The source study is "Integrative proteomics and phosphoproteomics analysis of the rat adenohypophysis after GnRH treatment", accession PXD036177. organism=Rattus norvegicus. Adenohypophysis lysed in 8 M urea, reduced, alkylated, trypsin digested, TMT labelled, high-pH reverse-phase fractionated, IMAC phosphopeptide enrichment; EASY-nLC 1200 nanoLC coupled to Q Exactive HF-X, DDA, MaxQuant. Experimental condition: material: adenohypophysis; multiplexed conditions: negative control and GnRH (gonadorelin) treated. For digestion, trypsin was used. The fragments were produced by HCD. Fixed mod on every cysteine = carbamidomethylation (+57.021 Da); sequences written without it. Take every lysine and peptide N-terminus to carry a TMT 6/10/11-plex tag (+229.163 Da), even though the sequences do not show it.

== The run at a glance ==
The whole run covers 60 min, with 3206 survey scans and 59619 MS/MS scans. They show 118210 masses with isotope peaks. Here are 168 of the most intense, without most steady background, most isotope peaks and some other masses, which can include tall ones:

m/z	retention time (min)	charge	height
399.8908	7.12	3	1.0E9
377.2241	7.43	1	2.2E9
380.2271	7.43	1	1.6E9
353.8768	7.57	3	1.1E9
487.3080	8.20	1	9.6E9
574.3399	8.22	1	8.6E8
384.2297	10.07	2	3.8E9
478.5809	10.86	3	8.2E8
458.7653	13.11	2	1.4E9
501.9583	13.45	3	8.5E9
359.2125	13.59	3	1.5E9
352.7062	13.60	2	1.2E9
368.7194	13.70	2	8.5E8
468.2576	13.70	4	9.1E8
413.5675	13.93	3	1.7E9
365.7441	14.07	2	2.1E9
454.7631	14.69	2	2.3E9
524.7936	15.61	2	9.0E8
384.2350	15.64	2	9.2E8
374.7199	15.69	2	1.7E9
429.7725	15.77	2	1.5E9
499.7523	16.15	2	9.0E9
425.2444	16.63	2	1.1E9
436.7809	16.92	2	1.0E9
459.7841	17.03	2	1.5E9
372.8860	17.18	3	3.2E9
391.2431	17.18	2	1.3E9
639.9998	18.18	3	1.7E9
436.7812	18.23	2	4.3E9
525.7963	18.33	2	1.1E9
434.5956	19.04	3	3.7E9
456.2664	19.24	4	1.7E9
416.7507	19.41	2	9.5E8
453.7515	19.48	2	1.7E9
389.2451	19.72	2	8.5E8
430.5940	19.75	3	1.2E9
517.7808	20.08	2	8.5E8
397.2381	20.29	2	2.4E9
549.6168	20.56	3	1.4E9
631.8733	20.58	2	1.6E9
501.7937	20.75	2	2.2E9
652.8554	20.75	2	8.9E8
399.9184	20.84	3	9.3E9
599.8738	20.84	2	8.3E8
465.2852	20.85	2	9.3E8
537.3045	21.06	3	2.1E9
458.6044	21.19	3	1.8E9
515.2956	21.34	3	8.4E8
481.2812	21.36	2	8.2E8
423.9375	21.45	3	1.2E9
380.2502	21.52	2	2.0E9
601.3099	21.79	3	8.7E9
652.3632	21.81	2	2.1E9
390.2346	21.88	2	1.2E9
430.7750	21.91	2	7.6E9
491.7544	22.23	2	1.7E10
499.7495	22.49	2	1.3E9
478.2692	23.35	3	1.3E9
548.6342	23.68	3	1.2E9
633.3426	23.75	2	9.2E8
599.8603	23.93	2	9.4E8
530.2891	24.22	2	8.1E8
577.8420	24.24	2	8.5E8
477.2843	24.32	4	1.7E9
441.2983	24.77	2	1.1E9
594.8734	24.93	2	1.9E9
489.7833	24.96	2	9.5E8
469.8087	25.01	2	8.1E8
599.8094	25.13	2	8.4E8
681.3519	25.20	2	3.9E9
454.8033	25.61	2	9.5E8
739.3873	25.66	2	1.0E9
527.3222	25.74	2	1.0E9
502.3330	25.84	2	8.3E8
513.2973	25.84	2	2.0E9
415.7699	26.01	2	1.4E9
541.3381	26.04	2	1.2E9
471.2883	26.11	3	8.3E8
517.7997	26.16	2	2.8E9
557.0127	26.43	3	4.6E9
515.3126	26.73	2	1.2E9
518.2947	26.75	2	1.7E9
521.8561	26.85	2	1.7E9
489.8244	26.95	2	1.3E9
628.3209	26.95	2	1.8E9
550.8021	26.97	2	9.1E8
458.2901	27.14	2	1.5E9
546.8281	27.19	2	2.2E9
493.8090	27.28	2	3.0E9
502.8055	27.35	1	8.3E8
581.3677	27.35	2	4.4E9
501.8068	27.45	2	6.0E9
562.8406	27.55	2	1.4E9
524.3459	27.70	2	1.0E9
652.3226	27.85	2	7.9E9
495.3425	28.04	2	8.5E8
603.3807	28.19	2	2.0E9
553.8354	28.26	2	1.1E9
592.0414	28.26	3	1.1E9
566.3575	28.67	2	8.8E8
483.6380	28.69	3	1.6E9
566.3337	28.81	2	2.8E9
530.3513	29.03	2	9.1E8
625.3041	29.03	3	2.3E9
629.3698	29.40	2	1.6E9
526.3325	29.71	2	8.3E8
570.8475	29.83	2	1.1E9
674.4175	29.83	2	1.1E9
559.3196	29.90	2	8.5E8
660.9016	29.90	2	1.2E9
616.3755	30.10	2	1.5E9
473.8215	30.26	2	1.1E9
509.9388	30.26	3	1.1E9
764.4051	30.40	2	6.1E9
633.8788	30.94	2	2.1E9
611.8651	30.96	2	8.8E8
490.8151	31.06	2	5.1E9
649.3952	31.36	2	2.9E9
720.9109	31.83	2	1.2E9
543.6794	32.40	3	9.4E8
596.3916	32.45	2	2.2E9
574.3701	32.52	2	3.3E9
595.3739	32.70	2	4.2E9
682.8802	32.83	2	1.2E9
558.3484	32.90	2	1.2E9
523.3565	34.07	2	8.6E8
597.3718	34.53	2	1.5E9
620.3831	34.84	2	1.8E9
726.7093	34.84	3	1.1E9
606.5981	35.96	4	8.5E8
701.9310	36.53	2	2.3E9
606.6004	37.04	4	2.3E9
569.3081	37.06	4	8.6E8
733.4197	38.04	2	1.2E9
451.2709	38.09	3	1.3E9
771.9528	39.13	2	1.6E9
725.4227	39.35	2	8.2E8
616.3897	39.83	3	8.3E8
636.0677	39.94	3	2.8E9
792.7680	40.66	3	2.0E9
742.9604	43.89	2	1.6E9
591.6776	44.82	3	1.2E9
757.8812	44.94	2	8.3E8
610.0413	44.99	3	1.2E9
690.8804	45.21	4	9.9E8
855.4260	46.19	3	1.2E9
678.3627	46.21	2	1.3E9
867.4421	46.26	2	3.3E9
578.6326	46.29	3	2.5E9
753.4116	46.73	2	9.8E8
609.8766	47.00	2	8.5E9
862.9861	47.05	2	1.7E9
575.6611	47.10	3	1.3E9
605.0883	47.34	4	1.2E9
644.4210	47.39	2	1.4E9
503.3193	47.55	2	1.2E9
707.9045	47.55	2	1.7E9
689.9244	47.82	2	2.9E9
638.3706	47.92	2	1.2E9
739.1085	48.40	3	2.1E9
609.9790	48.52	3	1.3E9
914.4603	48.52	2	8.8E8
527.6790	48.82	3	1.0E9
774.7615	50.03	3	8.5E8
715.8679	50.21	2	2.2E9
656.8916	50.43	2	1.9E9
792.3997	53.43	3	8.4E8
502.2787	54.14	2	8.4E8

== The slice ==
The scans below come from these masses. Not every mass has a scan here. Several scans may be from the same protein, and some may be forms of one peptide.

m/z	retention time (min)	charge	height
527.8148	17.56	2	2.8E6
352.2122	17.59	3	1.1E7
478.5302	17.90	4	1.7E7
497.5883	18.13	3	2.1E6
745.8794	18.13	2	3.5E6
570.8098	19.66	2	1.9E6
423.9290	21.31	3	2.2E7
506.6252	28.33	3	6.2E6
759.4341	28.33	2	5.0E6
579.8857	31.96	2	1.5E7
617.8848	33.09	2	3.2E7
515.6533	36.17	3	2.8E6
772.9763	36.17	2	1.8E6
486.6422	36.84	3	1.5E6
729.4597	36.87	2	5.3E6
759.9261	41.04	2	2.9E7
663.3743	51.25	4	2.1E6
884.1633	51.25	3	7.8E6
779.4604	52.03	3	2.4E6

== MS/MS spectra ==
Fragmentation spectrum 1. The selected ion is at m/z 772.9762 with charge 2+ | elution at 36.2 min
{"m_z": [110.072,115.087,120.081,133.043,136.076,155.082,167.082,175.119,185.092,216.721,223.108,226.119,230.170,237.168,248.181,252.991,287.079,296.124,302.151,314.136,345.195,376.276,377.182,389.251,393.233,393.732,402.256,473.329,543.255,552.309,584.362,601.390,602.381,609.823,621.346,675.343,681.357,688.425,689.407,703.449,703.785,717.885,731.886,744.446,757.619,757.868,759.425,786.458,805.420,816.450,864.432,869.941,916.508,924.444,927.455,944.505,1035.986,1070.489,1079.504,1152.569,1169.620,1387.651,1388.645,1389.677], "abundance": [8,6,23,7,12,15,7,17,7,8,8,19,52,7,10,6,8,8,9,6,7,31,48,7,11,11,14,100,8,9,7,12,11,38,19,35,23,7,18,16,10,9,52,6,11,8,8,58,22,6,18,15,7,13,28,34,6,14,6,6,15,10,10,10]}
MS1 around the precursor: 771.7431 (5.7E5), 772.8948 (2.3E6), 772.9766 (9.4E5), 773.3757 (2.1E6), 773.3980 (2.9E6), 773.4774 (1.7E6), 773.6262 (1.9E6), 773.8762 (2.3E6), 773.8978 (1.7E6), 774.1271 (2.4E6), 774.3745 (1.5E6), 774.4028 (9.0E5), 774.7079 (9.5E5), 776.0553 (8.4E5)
Fragment ions:
m/z 376.276: y1 +K
m/z 601.390: y3 +PQ
m/z 688.425: y4 +S
m/z 744.446: b6
m/z 584.362: y3-NH3
m/z 230.170: cleaved tag
Candidate: ASSVGILSPQK (confidence 0.65); alternatively ASSVGILSQPK (confidence 0.25)
These differ by one swap of neighbours.

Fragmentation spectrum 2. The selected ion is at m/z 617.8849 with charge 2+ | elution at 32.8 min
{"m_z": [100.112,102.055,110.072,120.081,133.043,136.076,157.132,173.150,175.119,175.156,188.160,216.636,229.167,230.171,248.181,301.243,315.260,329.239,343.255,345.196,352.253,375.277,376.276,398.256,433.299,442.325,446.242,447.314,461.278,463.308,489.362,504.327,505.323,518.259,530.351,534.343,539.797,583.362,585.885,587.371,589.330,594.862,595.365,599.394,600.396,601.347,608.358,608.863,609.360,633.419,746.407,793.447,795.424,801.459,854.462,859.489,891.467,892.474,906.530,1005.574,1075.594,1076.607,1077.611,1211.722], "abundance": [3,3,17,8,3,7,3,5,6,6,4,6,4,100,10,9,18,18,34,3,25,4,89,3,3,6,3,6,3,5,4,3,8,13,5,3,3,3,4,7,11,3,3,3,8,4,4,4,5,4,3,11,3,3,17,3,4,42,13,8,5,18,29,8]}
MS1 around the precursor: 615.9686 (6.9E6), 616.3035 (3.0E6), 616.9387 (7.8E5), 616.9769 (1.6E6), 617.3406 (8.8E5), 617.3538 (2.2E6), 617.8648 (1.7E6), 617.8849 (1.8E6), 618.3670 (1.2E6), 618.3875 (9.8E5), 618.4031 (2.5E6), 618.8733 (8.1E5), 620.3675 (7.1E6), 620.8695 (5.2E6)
Fragment ions:
m/z 376.276: y1 +K
m/z 489.362: y2 +L
m/z 793.447: y5 +SCG
m/z 906.530: y6 +L
m/z 329.239: b1 +V
m/z 442.325: b2 +L
m/z 746.407: b5 +SCG
m/z 859.489: b6 +L
m/z 345.196: y4-NH3^2
m/z 301.243: a1
m/z 133.043: immonium C(cam)
m/z 230.171: cleaved tag
Candidate: VLSCGLK (confidence 0.45); alternatively VIGSCIK (confidence 0.10)
More than one peptide fits the precursor and some of the fragments.

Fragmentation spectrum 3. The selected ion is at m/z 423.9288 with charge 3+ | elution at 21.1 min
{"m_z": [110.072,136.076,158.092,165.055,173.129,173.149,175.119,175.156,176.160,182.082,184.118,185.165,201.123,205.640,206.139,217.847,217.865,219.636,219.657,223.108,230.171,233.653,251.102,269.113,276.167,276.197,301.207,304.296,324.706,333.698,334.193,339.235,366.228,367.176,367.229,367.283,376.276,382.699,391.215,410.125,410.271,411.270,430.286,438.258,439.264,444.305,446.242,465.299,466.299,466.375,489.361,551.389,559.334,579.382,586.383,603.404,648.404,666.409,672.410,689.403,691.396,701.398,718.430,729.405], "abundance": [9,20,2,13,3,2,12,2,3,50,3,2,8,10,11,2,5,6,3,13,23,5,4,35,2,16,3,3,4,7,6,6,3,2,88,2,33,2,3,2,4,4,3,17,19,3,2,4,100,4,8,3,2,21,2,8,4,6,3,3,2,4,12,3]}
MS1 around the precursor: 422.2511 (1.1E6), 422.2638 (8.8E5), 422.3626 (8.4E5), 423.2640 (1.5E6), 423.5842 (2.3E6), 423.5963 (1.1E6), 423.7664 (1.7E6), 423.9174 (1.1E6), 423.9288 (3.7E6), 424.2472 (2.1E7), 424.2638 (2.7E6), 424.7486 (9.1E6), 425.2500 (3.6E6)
Fragment ions:
m/z 376.276: y1 +K
m/z 489.361: y2 +I
m/z 603.404: y3 +N
m/z 367.229: b1 +H
m/z 184.118: b1^2
m/z 466.299: b2 +V
m/z 233.653: b2^2
m/z 334.193: b4^2 +NS
m/z 391.215: b5^2 +N
m/z 586.383: y3-NH3
m/z 382.699: b5-NH3^2
m/z 339.235: a1
m/z 110.072: immonium H
m/z 230.171: cleaved tag
Candidate: HVNSNIK (confidence 0.95)

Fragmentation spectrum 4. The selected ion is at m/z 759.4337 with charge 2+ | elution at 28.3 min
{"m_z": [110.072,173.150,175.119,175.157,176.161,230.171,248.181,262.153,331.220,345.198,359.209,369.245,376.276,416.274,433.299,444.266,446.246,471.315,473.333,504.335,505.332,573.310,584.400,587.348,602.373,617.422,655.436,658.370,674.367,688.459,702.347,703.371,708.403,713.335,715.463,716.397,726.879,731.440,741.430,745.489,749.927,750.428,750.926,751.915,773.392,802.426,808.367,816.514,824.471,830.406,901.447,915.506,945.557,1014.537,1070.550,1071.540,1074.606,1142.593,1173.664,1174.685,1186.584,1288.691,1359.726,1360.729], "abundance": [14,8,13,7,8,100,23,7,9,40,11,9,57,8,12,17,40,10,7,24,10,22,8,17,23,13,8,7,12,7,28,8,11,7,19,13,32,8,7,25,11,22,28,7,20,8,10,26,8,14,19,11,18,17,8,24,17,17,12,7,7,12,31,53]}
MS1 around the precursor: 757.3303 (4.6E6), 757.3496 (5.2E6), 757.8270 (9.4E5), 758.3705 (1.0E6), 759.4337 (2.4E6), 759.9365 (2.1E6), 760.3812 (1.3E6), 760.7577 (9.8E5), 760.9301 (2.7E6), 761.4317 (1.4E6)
Fragment ions:
m/z 376.276: y1 +K
m/z 504.335: y2 +Q
m/z 617.422: y3 +L
m/z 688.459: y4 +A
m/z 745.489: y5 +G
m/z 816.514: y6 +A
m/z 945.557: y7 +E
m/z 1074.606: y8 +E
m/z 1173.664: y9 +V
m/z 587.348: y9^2
m/z 345.198: b1 +D
m/z 444.266: b2 +V
m/z 573.310: b3 +E
m/z 702.347: b4 +E
m/z 773.392: b5 +A
m/z 830.406: b6 +G
m/z 901.447: b7 +A
m/z 1014.537: b8 +L
m/z 1142.593: b9 +Q
m/z 416.274: a2
m/z 750.428: precursor-H2O^2
m/z 750.926: precursor-NH3^2
m/z 230.171: cleaved tag
Candidate: DVEEAGALQK (confidence 0.99)

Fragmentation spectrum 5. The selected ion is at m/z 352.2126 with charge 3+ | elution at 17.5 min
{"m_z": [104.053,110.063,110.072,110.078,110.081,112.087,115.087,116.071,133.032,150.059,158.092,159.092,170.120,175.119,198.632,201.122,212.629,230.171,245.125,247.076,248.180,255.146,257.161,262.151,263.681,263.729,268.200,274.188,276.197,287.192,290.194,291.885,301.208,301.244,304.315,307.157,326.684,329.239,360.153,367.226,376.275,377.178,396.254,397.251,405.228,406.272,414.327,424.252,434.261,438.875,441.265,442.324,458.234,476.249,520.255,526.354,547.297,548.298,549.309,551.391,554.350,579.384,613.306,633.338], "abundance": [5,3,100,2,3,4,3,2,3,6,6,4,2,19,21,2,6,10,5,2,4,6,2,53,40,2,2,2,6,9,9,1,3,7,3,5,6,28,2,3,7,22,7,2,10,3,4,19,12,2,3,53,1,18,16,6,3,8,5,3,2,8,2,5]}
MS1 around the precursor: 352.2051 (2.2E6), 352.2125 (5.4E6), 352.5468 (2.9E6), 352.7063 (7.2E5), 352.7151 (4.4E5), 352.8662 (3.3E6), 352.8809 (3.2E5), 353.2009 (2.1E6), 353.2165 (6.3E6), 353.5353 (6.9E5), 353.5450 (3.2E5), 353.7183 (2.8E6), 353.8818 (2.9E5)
Fragment ions:
m/z 175.119: y1 +R
m/z 262.151: y2 +S
m/z 377.178: y3 +D
m/z 476.249: y4 +V
m/z 613.306: y5 +H
m/z 307.157: y5^2
m/z 329.239: b1 +V
m/z 442.324: b2 +L
m/z 579.384: b3 +H
m/z 290.194: b3^2
m/z 158.092: y1-NH3
m/z 245.125: y2-NH3
m/z 360.153: y3-NH3
m/z 458.234: y4-H2O
m/z 301.244: a1
m/z 414.327: a2
m/z 551.391: a3
m/z 110.072: immonium H
m/z 112.087: immonium R-NH3
m/z 230.171: cleaved tag
Candidate: VLHVDSR (confidence 0.99)

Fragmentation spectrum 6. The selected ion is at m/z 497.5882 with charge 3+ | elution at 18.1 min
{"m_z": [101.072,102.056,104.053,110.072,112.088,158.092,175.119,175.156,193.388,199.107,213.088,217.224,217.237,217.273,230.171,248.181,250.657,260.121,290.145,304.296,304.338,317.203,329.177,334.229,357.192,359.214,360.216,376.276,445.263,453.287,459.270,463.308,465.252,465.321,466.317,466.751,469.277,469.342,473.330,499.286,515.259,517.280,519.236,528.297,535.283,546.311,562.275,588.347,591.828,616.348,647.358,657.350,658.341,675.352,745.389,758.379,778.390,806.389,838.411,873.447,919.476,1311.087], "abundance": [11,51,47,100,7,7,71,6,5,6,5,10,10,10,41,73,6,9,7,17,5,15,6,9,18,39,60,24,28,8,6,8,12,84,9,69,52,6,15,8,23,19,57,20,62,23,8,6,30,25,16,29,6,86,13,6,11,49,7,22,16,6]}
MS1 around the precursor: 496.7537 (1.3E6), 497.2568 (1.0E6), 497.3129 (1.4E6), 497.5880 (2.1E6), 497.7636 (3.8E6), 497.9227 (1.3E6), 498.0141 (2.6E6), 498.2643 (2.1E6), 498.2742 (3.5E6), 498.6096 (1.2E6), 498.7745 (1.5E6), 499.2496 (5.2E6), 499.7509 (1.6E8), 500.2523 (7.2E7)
Fragment ions:
m/z 175.119: y1 +R
m/z 519.236: y4 +PCS
m/z 260.121: y4^2
m/z 359.214: b1 +E
m/z 517.280: b3 +GT
m/z 616.348: b4 +V
m/z 745.389: b5 +E
m/z 873.447: b6 +Q
m/z 158.092: y1-NH3
m/z 101.072: immonium Q
m/z 102.056: immonium E
m/z 112.088: immonium R-NH3
m/z 230.171: cleaved tag
Candidate: EGTVEQVPCSR (confidence 0.99)

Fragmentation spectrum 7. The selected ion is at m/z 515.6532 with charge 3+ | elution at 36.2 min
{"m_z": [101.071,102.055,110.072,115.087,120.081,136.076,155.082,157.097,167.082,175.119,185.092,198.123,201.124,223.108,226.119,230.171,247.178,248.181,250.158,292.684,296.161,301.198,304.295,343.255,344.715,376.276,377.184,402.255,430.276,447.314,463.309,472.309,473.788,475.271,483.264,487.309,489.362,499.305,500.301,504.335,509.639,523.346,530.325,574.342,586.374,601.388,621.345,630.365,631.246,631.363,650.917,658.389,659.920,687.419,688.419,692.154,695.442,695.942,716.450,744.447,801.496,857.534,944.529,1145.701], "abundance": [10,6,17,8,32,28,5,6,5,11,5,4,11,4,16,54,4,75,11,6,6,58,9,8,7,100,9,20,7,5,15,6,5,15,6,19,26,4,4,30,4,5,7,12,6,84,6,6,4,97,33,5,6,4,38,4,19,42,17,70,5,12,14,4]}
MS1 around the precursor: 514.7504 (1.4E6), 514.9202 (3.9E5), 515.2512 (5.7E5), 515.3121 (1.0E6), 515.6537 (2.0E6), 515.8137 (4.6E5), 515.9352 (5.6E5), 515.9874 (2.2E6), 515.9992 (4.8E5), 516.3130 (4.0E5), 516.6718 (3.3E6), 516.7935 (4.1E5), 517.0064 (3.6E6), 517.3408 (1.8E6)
Fragment ions:
m/z 376.276: y1 +K
m/z 504.335: y2 +Q
m/z 601.388: y3 +P
m/z 301.198: y3^2
m/z 688.419: y4 +S
m/z 344.715: y4^2
m/z 801.496: y5 +L
m/z 475.271: b3 +ASS
m/z 574.342: b4 +V
m/z 631.363: b5 +G
m/z 744.447: b6 +I
m/z 857.534: b7 +L
m/z 487.309: y2-NH3
m/z 292.684: y3-NH3^2
m/z 716.450: a6
m/z 157.097: internal-VG
m/z 167.082: internal-SP-H2O
m/z 185.092: internal-SP
m/z 198.123: internal-PQ-CO
m/z 201.124: internal-LS
m/z 226.119: internal-PQ
m/z 101.071: immonium Q
m/z 230.171: cleaved tag
Candidate: ASSVGILSPQK (confidence 0.99)

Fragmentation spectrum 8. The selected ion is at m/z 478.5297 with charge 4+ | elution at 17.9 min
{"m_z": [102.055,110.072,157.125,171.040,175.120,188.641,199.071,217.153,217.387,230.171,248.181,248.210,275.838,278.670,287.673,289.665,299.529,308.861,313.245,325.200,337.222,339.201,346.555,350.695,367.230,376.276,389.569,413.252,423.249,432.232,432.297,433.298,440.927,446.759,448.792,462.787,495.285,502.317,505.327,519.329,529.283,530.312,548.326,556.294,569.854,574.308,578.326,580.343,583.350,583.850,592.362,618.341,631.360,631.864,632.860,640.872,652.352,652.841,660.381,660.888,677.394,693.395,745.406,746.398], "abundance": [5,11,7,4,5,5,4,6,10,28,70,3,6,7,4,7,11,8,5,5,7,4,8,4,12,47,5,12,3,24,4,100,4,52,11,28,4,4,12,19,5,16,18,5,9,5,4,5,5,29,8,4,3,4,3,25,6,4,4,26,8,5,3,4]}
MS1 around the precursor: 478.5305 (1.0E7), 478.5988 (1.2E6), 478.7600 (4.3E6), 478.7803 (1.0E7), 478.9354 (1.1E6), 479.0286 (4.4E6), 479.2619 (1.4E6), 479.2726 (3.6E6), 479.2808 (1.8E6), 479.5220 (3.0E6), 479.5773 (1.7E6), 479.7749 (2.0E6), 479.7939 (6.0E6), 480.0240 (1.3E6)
Fragment ions:
m/z 376.276: y1 +K
m/z 188.641: y1^2
m/z 505.327: y2 +E
m/z 592.362: y3 +S
m/z 652.352: y9^2
m/z 367.230: b1 +H
m/z 495.285: b2 +Q
m/z 660.381: b9^2
m/z 287.673: y3-H2O^2
m/z 102.055: immonium E
m/z 110.072: immonium H
m/z 230.171: cleaved tag
Candidate: HQLQHVFSLSEK (confidence 0.55)

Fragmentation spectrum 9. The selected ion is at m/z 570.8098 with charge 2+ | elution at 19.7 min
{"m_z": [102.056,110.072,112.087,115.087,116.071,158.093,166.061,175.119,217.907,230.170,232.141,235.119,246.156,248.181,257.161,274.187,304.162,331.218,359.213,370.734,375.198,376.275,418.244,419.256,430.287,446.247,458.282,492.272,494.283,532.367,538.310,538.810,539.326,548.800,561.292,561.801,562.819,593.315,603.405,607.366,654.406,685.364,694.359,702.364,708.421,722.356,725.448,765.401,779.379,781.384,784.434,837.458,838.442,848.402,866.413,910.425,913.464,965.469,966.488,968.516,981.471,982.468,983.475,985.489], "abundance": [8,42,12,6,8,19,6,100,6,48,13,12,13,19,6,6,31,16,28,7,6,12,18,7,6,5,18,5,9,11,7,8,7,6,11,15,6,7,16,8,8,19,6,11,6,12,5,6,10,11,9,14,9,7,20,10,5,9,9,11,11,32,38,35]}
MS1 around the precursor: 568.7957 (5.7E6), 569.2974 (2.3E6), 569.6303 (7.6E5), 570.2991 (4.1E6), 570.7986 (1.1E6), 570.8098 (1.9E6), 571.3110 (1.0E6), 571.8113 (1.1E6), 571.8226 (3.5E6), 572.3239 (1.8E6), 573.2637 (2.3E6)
Fragment ions:
m/z 175.119: y1 +R
m/z 304.162: y2 +E
m/z 331.218: b1 +T
m/z 494.283: b2 +Y
m/z 607.366: b3 +I
m/z 708.421: b4 +T
m/z 837.458: b5 +E
m/z 158.093: y1-NH3
m/z 561.801: precursor-H2O^2
m/z 102.056: immonium E
m/z 112.087: immonium R-NH3
m/z 230.170: cleaved tag
Candidate: TYITEER (confidence 0.99)

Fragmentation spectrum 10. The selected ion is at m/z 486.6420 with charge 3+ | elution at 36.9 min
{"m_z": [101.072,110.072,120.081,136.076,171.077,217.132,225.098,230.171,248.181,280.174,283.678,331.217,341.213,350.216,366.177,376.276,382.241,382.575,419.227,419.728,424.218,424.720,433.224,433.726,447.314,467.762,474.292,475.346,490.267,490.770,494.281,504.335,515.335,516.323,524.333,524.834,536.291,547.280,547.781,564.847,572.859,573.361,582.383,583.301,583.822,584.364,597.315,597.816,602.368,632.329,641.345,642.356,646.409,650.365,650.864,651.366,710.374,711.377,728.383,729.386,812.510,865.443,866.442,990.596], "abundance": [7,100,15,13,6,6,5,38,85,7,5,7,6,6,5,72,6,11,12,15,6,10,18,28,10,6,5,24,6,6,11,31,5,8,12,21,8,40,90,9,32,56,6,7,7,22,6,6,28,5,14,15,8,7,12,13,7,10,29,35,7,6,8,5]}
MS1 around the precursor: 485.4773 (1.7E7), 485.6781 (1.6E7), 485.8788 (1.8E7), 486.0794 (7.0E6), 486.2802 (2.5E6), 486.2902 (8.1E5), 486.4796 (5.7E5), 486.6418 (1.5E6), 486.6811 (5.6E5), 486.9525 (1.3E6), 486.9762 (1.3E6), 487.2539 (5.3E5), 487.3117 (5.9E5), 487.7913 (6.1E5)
Fragment ions:
m/z 376.276: y1 +K
m/z 447.314: y2 +A
m/z 504.335: y3 +G
m/z 646.409: y5 +AA
m/z 515.335: b3 +AIT
m/z 602.368: b4 +S
m/z 812.510: b6 +PL
m/z 584.364: b4-H2O
m/z 230.171: cleaved tag
Candidate: AITSPLAAGAK (confidence 0.99)

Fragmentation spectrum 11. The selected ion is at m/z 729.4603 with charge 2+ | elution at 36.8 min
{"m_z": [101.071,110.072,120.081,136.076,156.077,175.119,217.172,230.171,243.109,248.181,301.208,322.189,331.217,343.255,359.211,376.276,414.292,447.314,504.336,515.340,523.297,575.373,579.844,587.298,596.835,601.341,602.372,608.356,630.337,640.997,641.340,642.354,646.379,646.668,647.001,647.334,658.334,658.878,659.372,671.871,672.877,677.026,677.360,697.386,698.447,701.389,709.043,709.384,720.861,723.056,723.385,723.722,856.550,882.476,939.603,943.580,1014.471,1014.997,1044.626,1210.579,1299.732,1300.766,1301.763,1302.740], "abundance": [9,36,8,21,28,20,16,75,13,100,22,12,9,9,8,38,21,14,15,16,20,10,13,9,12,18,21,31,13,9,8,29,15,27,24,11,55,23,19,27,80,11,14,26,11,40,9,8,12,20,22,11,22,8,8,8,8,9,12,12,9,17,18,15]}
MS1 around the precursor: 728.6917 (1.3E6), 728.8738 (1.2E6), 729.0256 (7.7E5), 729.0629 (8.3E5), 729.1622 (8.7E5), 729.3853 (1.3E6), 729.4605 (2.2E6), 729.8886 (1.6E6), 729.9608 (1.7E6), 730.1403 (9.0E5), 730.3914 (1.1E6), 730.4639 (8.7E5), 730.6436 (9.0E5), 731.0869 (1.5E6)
The same neutral mass as scan 10, in a different charge state and at about the same time. The peaks in common include scan 10's b3, b4, y1, y2 and y3.
Fragment ions:
m/z 376.276: y1 +K
m/z 447.314: y2 +A
m/z 504.336: y3 +G
m/z 575.373: y4 +A
m/z 856.550: y7 +PLA
m/z 943.580: y8 +S
m/z 1044.626: y9 +T
m/z 301.208: b1 +A
m/z 414.292: b2 +I
m/z 515.340: b3 +T
m/z 602.372: b4 +S
m/z 230.171: cleaved tag
Candidate: AITSPLAAGAK (confidence 0.99)

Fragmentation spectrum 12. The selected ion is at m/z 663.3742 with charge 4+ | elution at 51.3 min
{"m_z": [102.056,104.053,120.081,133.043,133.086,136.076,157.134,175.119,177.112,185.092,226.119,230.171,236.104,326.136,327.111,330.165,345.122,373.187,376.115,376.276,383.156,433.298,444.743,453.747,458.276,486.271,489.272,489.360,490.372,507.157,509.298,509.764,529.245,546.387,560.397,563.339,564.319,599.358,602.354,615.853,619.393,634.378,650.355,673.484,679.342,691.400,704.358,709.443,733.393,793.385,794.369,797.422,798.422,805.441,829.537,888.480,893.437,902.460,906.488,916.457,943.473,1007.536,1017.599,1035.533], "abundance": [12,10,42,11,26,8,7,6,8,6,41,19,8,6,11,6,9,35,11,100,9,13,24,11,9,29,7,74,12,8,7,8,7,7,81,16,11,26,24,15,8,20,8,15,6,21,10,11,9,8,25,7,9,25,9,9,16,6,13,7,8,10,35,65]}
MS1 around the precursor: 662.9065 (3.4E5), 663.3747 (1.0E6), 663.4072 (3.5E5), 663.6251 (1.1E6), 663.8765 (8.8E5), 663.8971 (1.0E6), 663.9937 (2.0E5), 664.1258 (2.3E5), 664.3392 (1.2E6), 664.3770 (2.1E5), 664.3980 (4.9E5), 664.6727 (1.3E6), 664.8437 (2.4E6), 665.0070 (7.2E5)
Fragment ions:
m/z 376.276: y1 +K
m/z 489.360: y2 +I
m/z 560.397: y3 +A
m/z 673.484: y4 +I
m/z 1017.599: y7 +PSC
m/z 509.298: y7^2
m/z 563.339: b3 +LGY
m/z 634.378: b4 +A
m/z 691.400: b5 +G
m/z 805.441: b6 +N
m/z 906.488: b7 +T
m/z 1035.533: b8 +E
m/z 888.480: b7-H2O
m/z 1007.536: a8
m/z 185.092: internal-PS
m/z 226.119: internal-PQ
m/z 327.111: internal-PSC-H2O
m/z 345.122: internal-PSC
m/z 373.187: internal-PQF
m/z 486.271: internal-PQFI
m/z 529.245: internal-PSCIA
m/z 599.358: internal-PQFII
m/z 102.056: immonium E
m/z 120.081: immonium F
m/z 133.043: immonium C(cam)
m/z 136.076: immonium Y
m/z 230.171: cleaved tag
Candidate: LGYAGNTEPQFIIPSCIAIK (confidence 0.99)

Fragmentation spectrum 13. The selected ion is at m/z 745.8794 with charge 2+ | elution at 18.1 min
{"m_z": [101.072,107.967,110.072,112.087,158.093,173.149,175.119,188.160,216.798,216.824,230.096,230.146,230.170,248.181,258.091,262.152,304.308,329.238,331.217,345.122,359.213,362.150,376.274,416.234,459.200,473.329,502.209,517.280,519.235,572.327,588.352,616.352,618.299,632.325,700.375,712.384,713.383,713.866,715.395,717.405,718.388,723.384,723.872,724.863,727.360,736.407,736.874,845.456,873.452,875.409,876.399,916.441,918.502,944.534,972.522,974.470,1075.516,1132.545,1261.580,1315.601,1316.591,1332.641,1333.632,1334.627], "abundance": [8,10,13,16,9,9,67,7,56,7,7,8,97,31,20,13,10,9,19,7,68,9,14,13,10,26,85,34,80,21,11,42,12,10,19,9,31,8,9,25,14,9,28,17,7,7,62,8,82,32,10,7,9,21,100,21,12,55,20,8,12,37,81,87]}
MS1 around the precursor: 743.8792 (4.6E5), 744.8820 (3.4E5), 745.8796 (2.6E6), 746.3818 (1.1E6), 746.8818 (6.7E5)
The same neutral mass as scan 6, in a different charge state and at about the same time. Shared peaks include that scan's b1, b3, b4, b6, y1 and y4.
Fragment ions:
m/z 175.119: y1 +R
m/z 262.152: y2 +S
m/z 519.235: y4 +PC
m/z 618.299: y5 +V
m/z 875.409: y7 +EQ
m/z 974.470: y8 +V
m/z 1075.516: y9 +T
m/z 1132.545: y10 +G
m/z 359.213: b1 +E
m/z 416.234: b2 +G
m/z 517.280: b3 +T
m/z 616.352: b4 +V
m/z 873.452: b6 +EQ
m/z 972.522: b7 +V
m/z 158.093: y1-NH3
m/z 502.209: y4-NH3
m/z 331.217: a1
m/z 588.352: a4
m/z 845.456: a6
m/z 736.874: precursor-H2O^2
m/z 230.096: internal-PC-CO
m/z 258.091: internal-PC
m/z 345.122: internal-PCS
m/z 101.072: immonium Q
m/z 112.087: immonium R-NH3
m/z 230.170: cleaved tag
Candidate: EGTVEQVPCSR (confidence 0.99)

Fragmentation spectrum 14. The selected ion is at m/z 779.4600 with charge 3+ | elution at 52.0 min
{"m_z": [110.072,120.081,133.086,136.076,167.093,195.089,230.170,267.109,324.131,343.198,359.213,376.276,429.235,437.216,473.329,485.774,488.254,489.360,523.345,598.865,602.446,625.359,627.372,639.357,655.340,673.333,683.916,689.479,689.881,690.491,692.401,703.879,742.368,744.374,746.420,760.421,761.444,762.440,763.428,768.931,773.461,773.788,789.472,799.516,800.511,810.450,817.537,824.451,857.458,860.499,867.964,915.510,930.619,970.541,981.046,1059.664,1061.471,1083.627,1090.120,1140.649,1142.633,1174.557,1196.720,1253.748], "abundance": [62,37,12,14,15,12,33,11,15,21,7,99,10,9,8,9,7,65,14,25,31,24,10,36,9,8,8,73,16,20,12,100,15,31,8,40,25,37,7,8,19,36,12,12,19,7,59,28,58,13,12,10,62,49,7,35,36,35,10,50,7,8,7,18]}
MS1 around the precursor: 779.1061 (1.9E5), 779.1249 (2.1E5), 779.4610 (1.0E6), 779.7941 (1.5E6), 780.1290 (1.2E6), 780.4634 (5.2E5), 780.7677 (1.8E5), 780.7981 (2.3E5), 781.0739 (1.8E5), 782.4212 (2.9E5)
Fragment ions:
m/z 376.276: y1 +K
m/z 489.360: y2 +L
m/z 602.446: y3 +L
m/z 689.479: y4 +S
m/z 817.537: y5 +Q
m/z 930.619: y6 +L
m/z 1059.664: y7 +E
m/z 1196.720: y8 +H
m/z 598.865: y8^2
m/z 1253.748: y9 +G
m/z 627.372: y9^2
m/z 683.916: y10^2 +L
m/z 359.213: b1 +E
m/z 488.254: b2 +E
m/z 673.333: b4 +QG
m/z 744.374: b5 +A
m/z 857.458: b6 +L
m/z 970.541: b7 +L
m/z 1083.627: b8 +L
m/z 1140.649: b9 +G
m/z 639.357: b10^2 +H
m/z 703.879: b11^2 +E
m/z 760.421: b12^2 +L
m/z 824.451: b13^2 +Q
m/z 867.964: b14^2 +S
m/z 981.046: b16^2 +LL
m/z 800.511: y5-NH3
m/z 915.510: b15-H2O^2
m/z 773.461: precursor-H2O^3
m/z 773.788: precursor-NH3^3
m/z 167.093: internal-GH-CO
m/z 195.089: internal-GH
m/z 267.109: internal-HE
m/z 324.131: internal-GHE
m/z 437.216: internal-LGHE
m/z 110.072: immonium H
m/z 230.170: cleaved tag
Candidate: EEQGALLLGHELQSLLK (confidence 0.99)

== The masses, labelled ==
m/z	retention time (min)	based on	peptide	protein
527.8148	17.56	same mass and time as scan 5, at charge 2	VLHVDSR	Chm
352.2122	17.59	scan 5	VLHVDSR	Chm
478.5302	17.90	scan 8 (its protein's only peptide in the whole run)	HQLQHVFSLSEK (uncertain)	Zmynd10, if the peptide is right (rests on one peptide)
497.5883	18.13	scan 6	EGTVEQVPCSR	Chm
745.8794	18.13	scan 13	EGTVEQVPCSR	Chm
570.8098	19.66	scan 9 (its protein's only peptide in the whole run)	TYITEER	Mga (rests on one peptide)
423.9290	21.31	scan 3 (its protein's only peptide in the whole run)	HVNSNIK	Serpina16 (rests on one peptide)
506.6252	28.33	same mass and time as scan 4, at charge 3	DVEEAGALQK	Chm
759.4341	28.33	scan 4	DVEEAGALQK	Chm
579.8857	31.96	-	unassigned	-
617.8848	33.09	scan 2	VLSCGLK (only a guess)	-
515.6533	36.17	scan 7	ASSVGILSPQK	Hmgxb4
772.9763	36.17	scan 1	ASSVGILSPQK (uncertain)	Hmgxb4, if the peptide is right
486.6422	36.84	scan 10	AITSPLAAGAK	Hmgxb4
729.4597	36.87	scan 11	AITSPLAAGAK	Hmgxb4
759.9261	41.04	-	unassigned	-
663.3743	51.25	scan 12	LGYAGNTEPQFIIPSCIAIK	Actr3
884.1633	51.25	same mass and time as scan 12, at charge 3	LGYAGNTEPQFIIPSCIAIK	Actr3
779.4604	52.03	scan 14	EEQGALLLGHELQSLLK	Hmgxb4

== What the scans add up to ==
- Scans 4, 5, 6 and 13: 3 peptides of Rab proteins geranylgeranyltransferase component A 1 (Chm, P37727). These scans cover residues 34-40, 111-120 and 265-275 of its 650 residues.
- Scans 7, 10, 11 and 14: 3 peptides of HMG-box containing 4 (Hmgxb4, A0ABK0LC40). These scans cover residues 209-219, 324-340 and 577-587 of its 688 residues. Scan 1 may belong here too.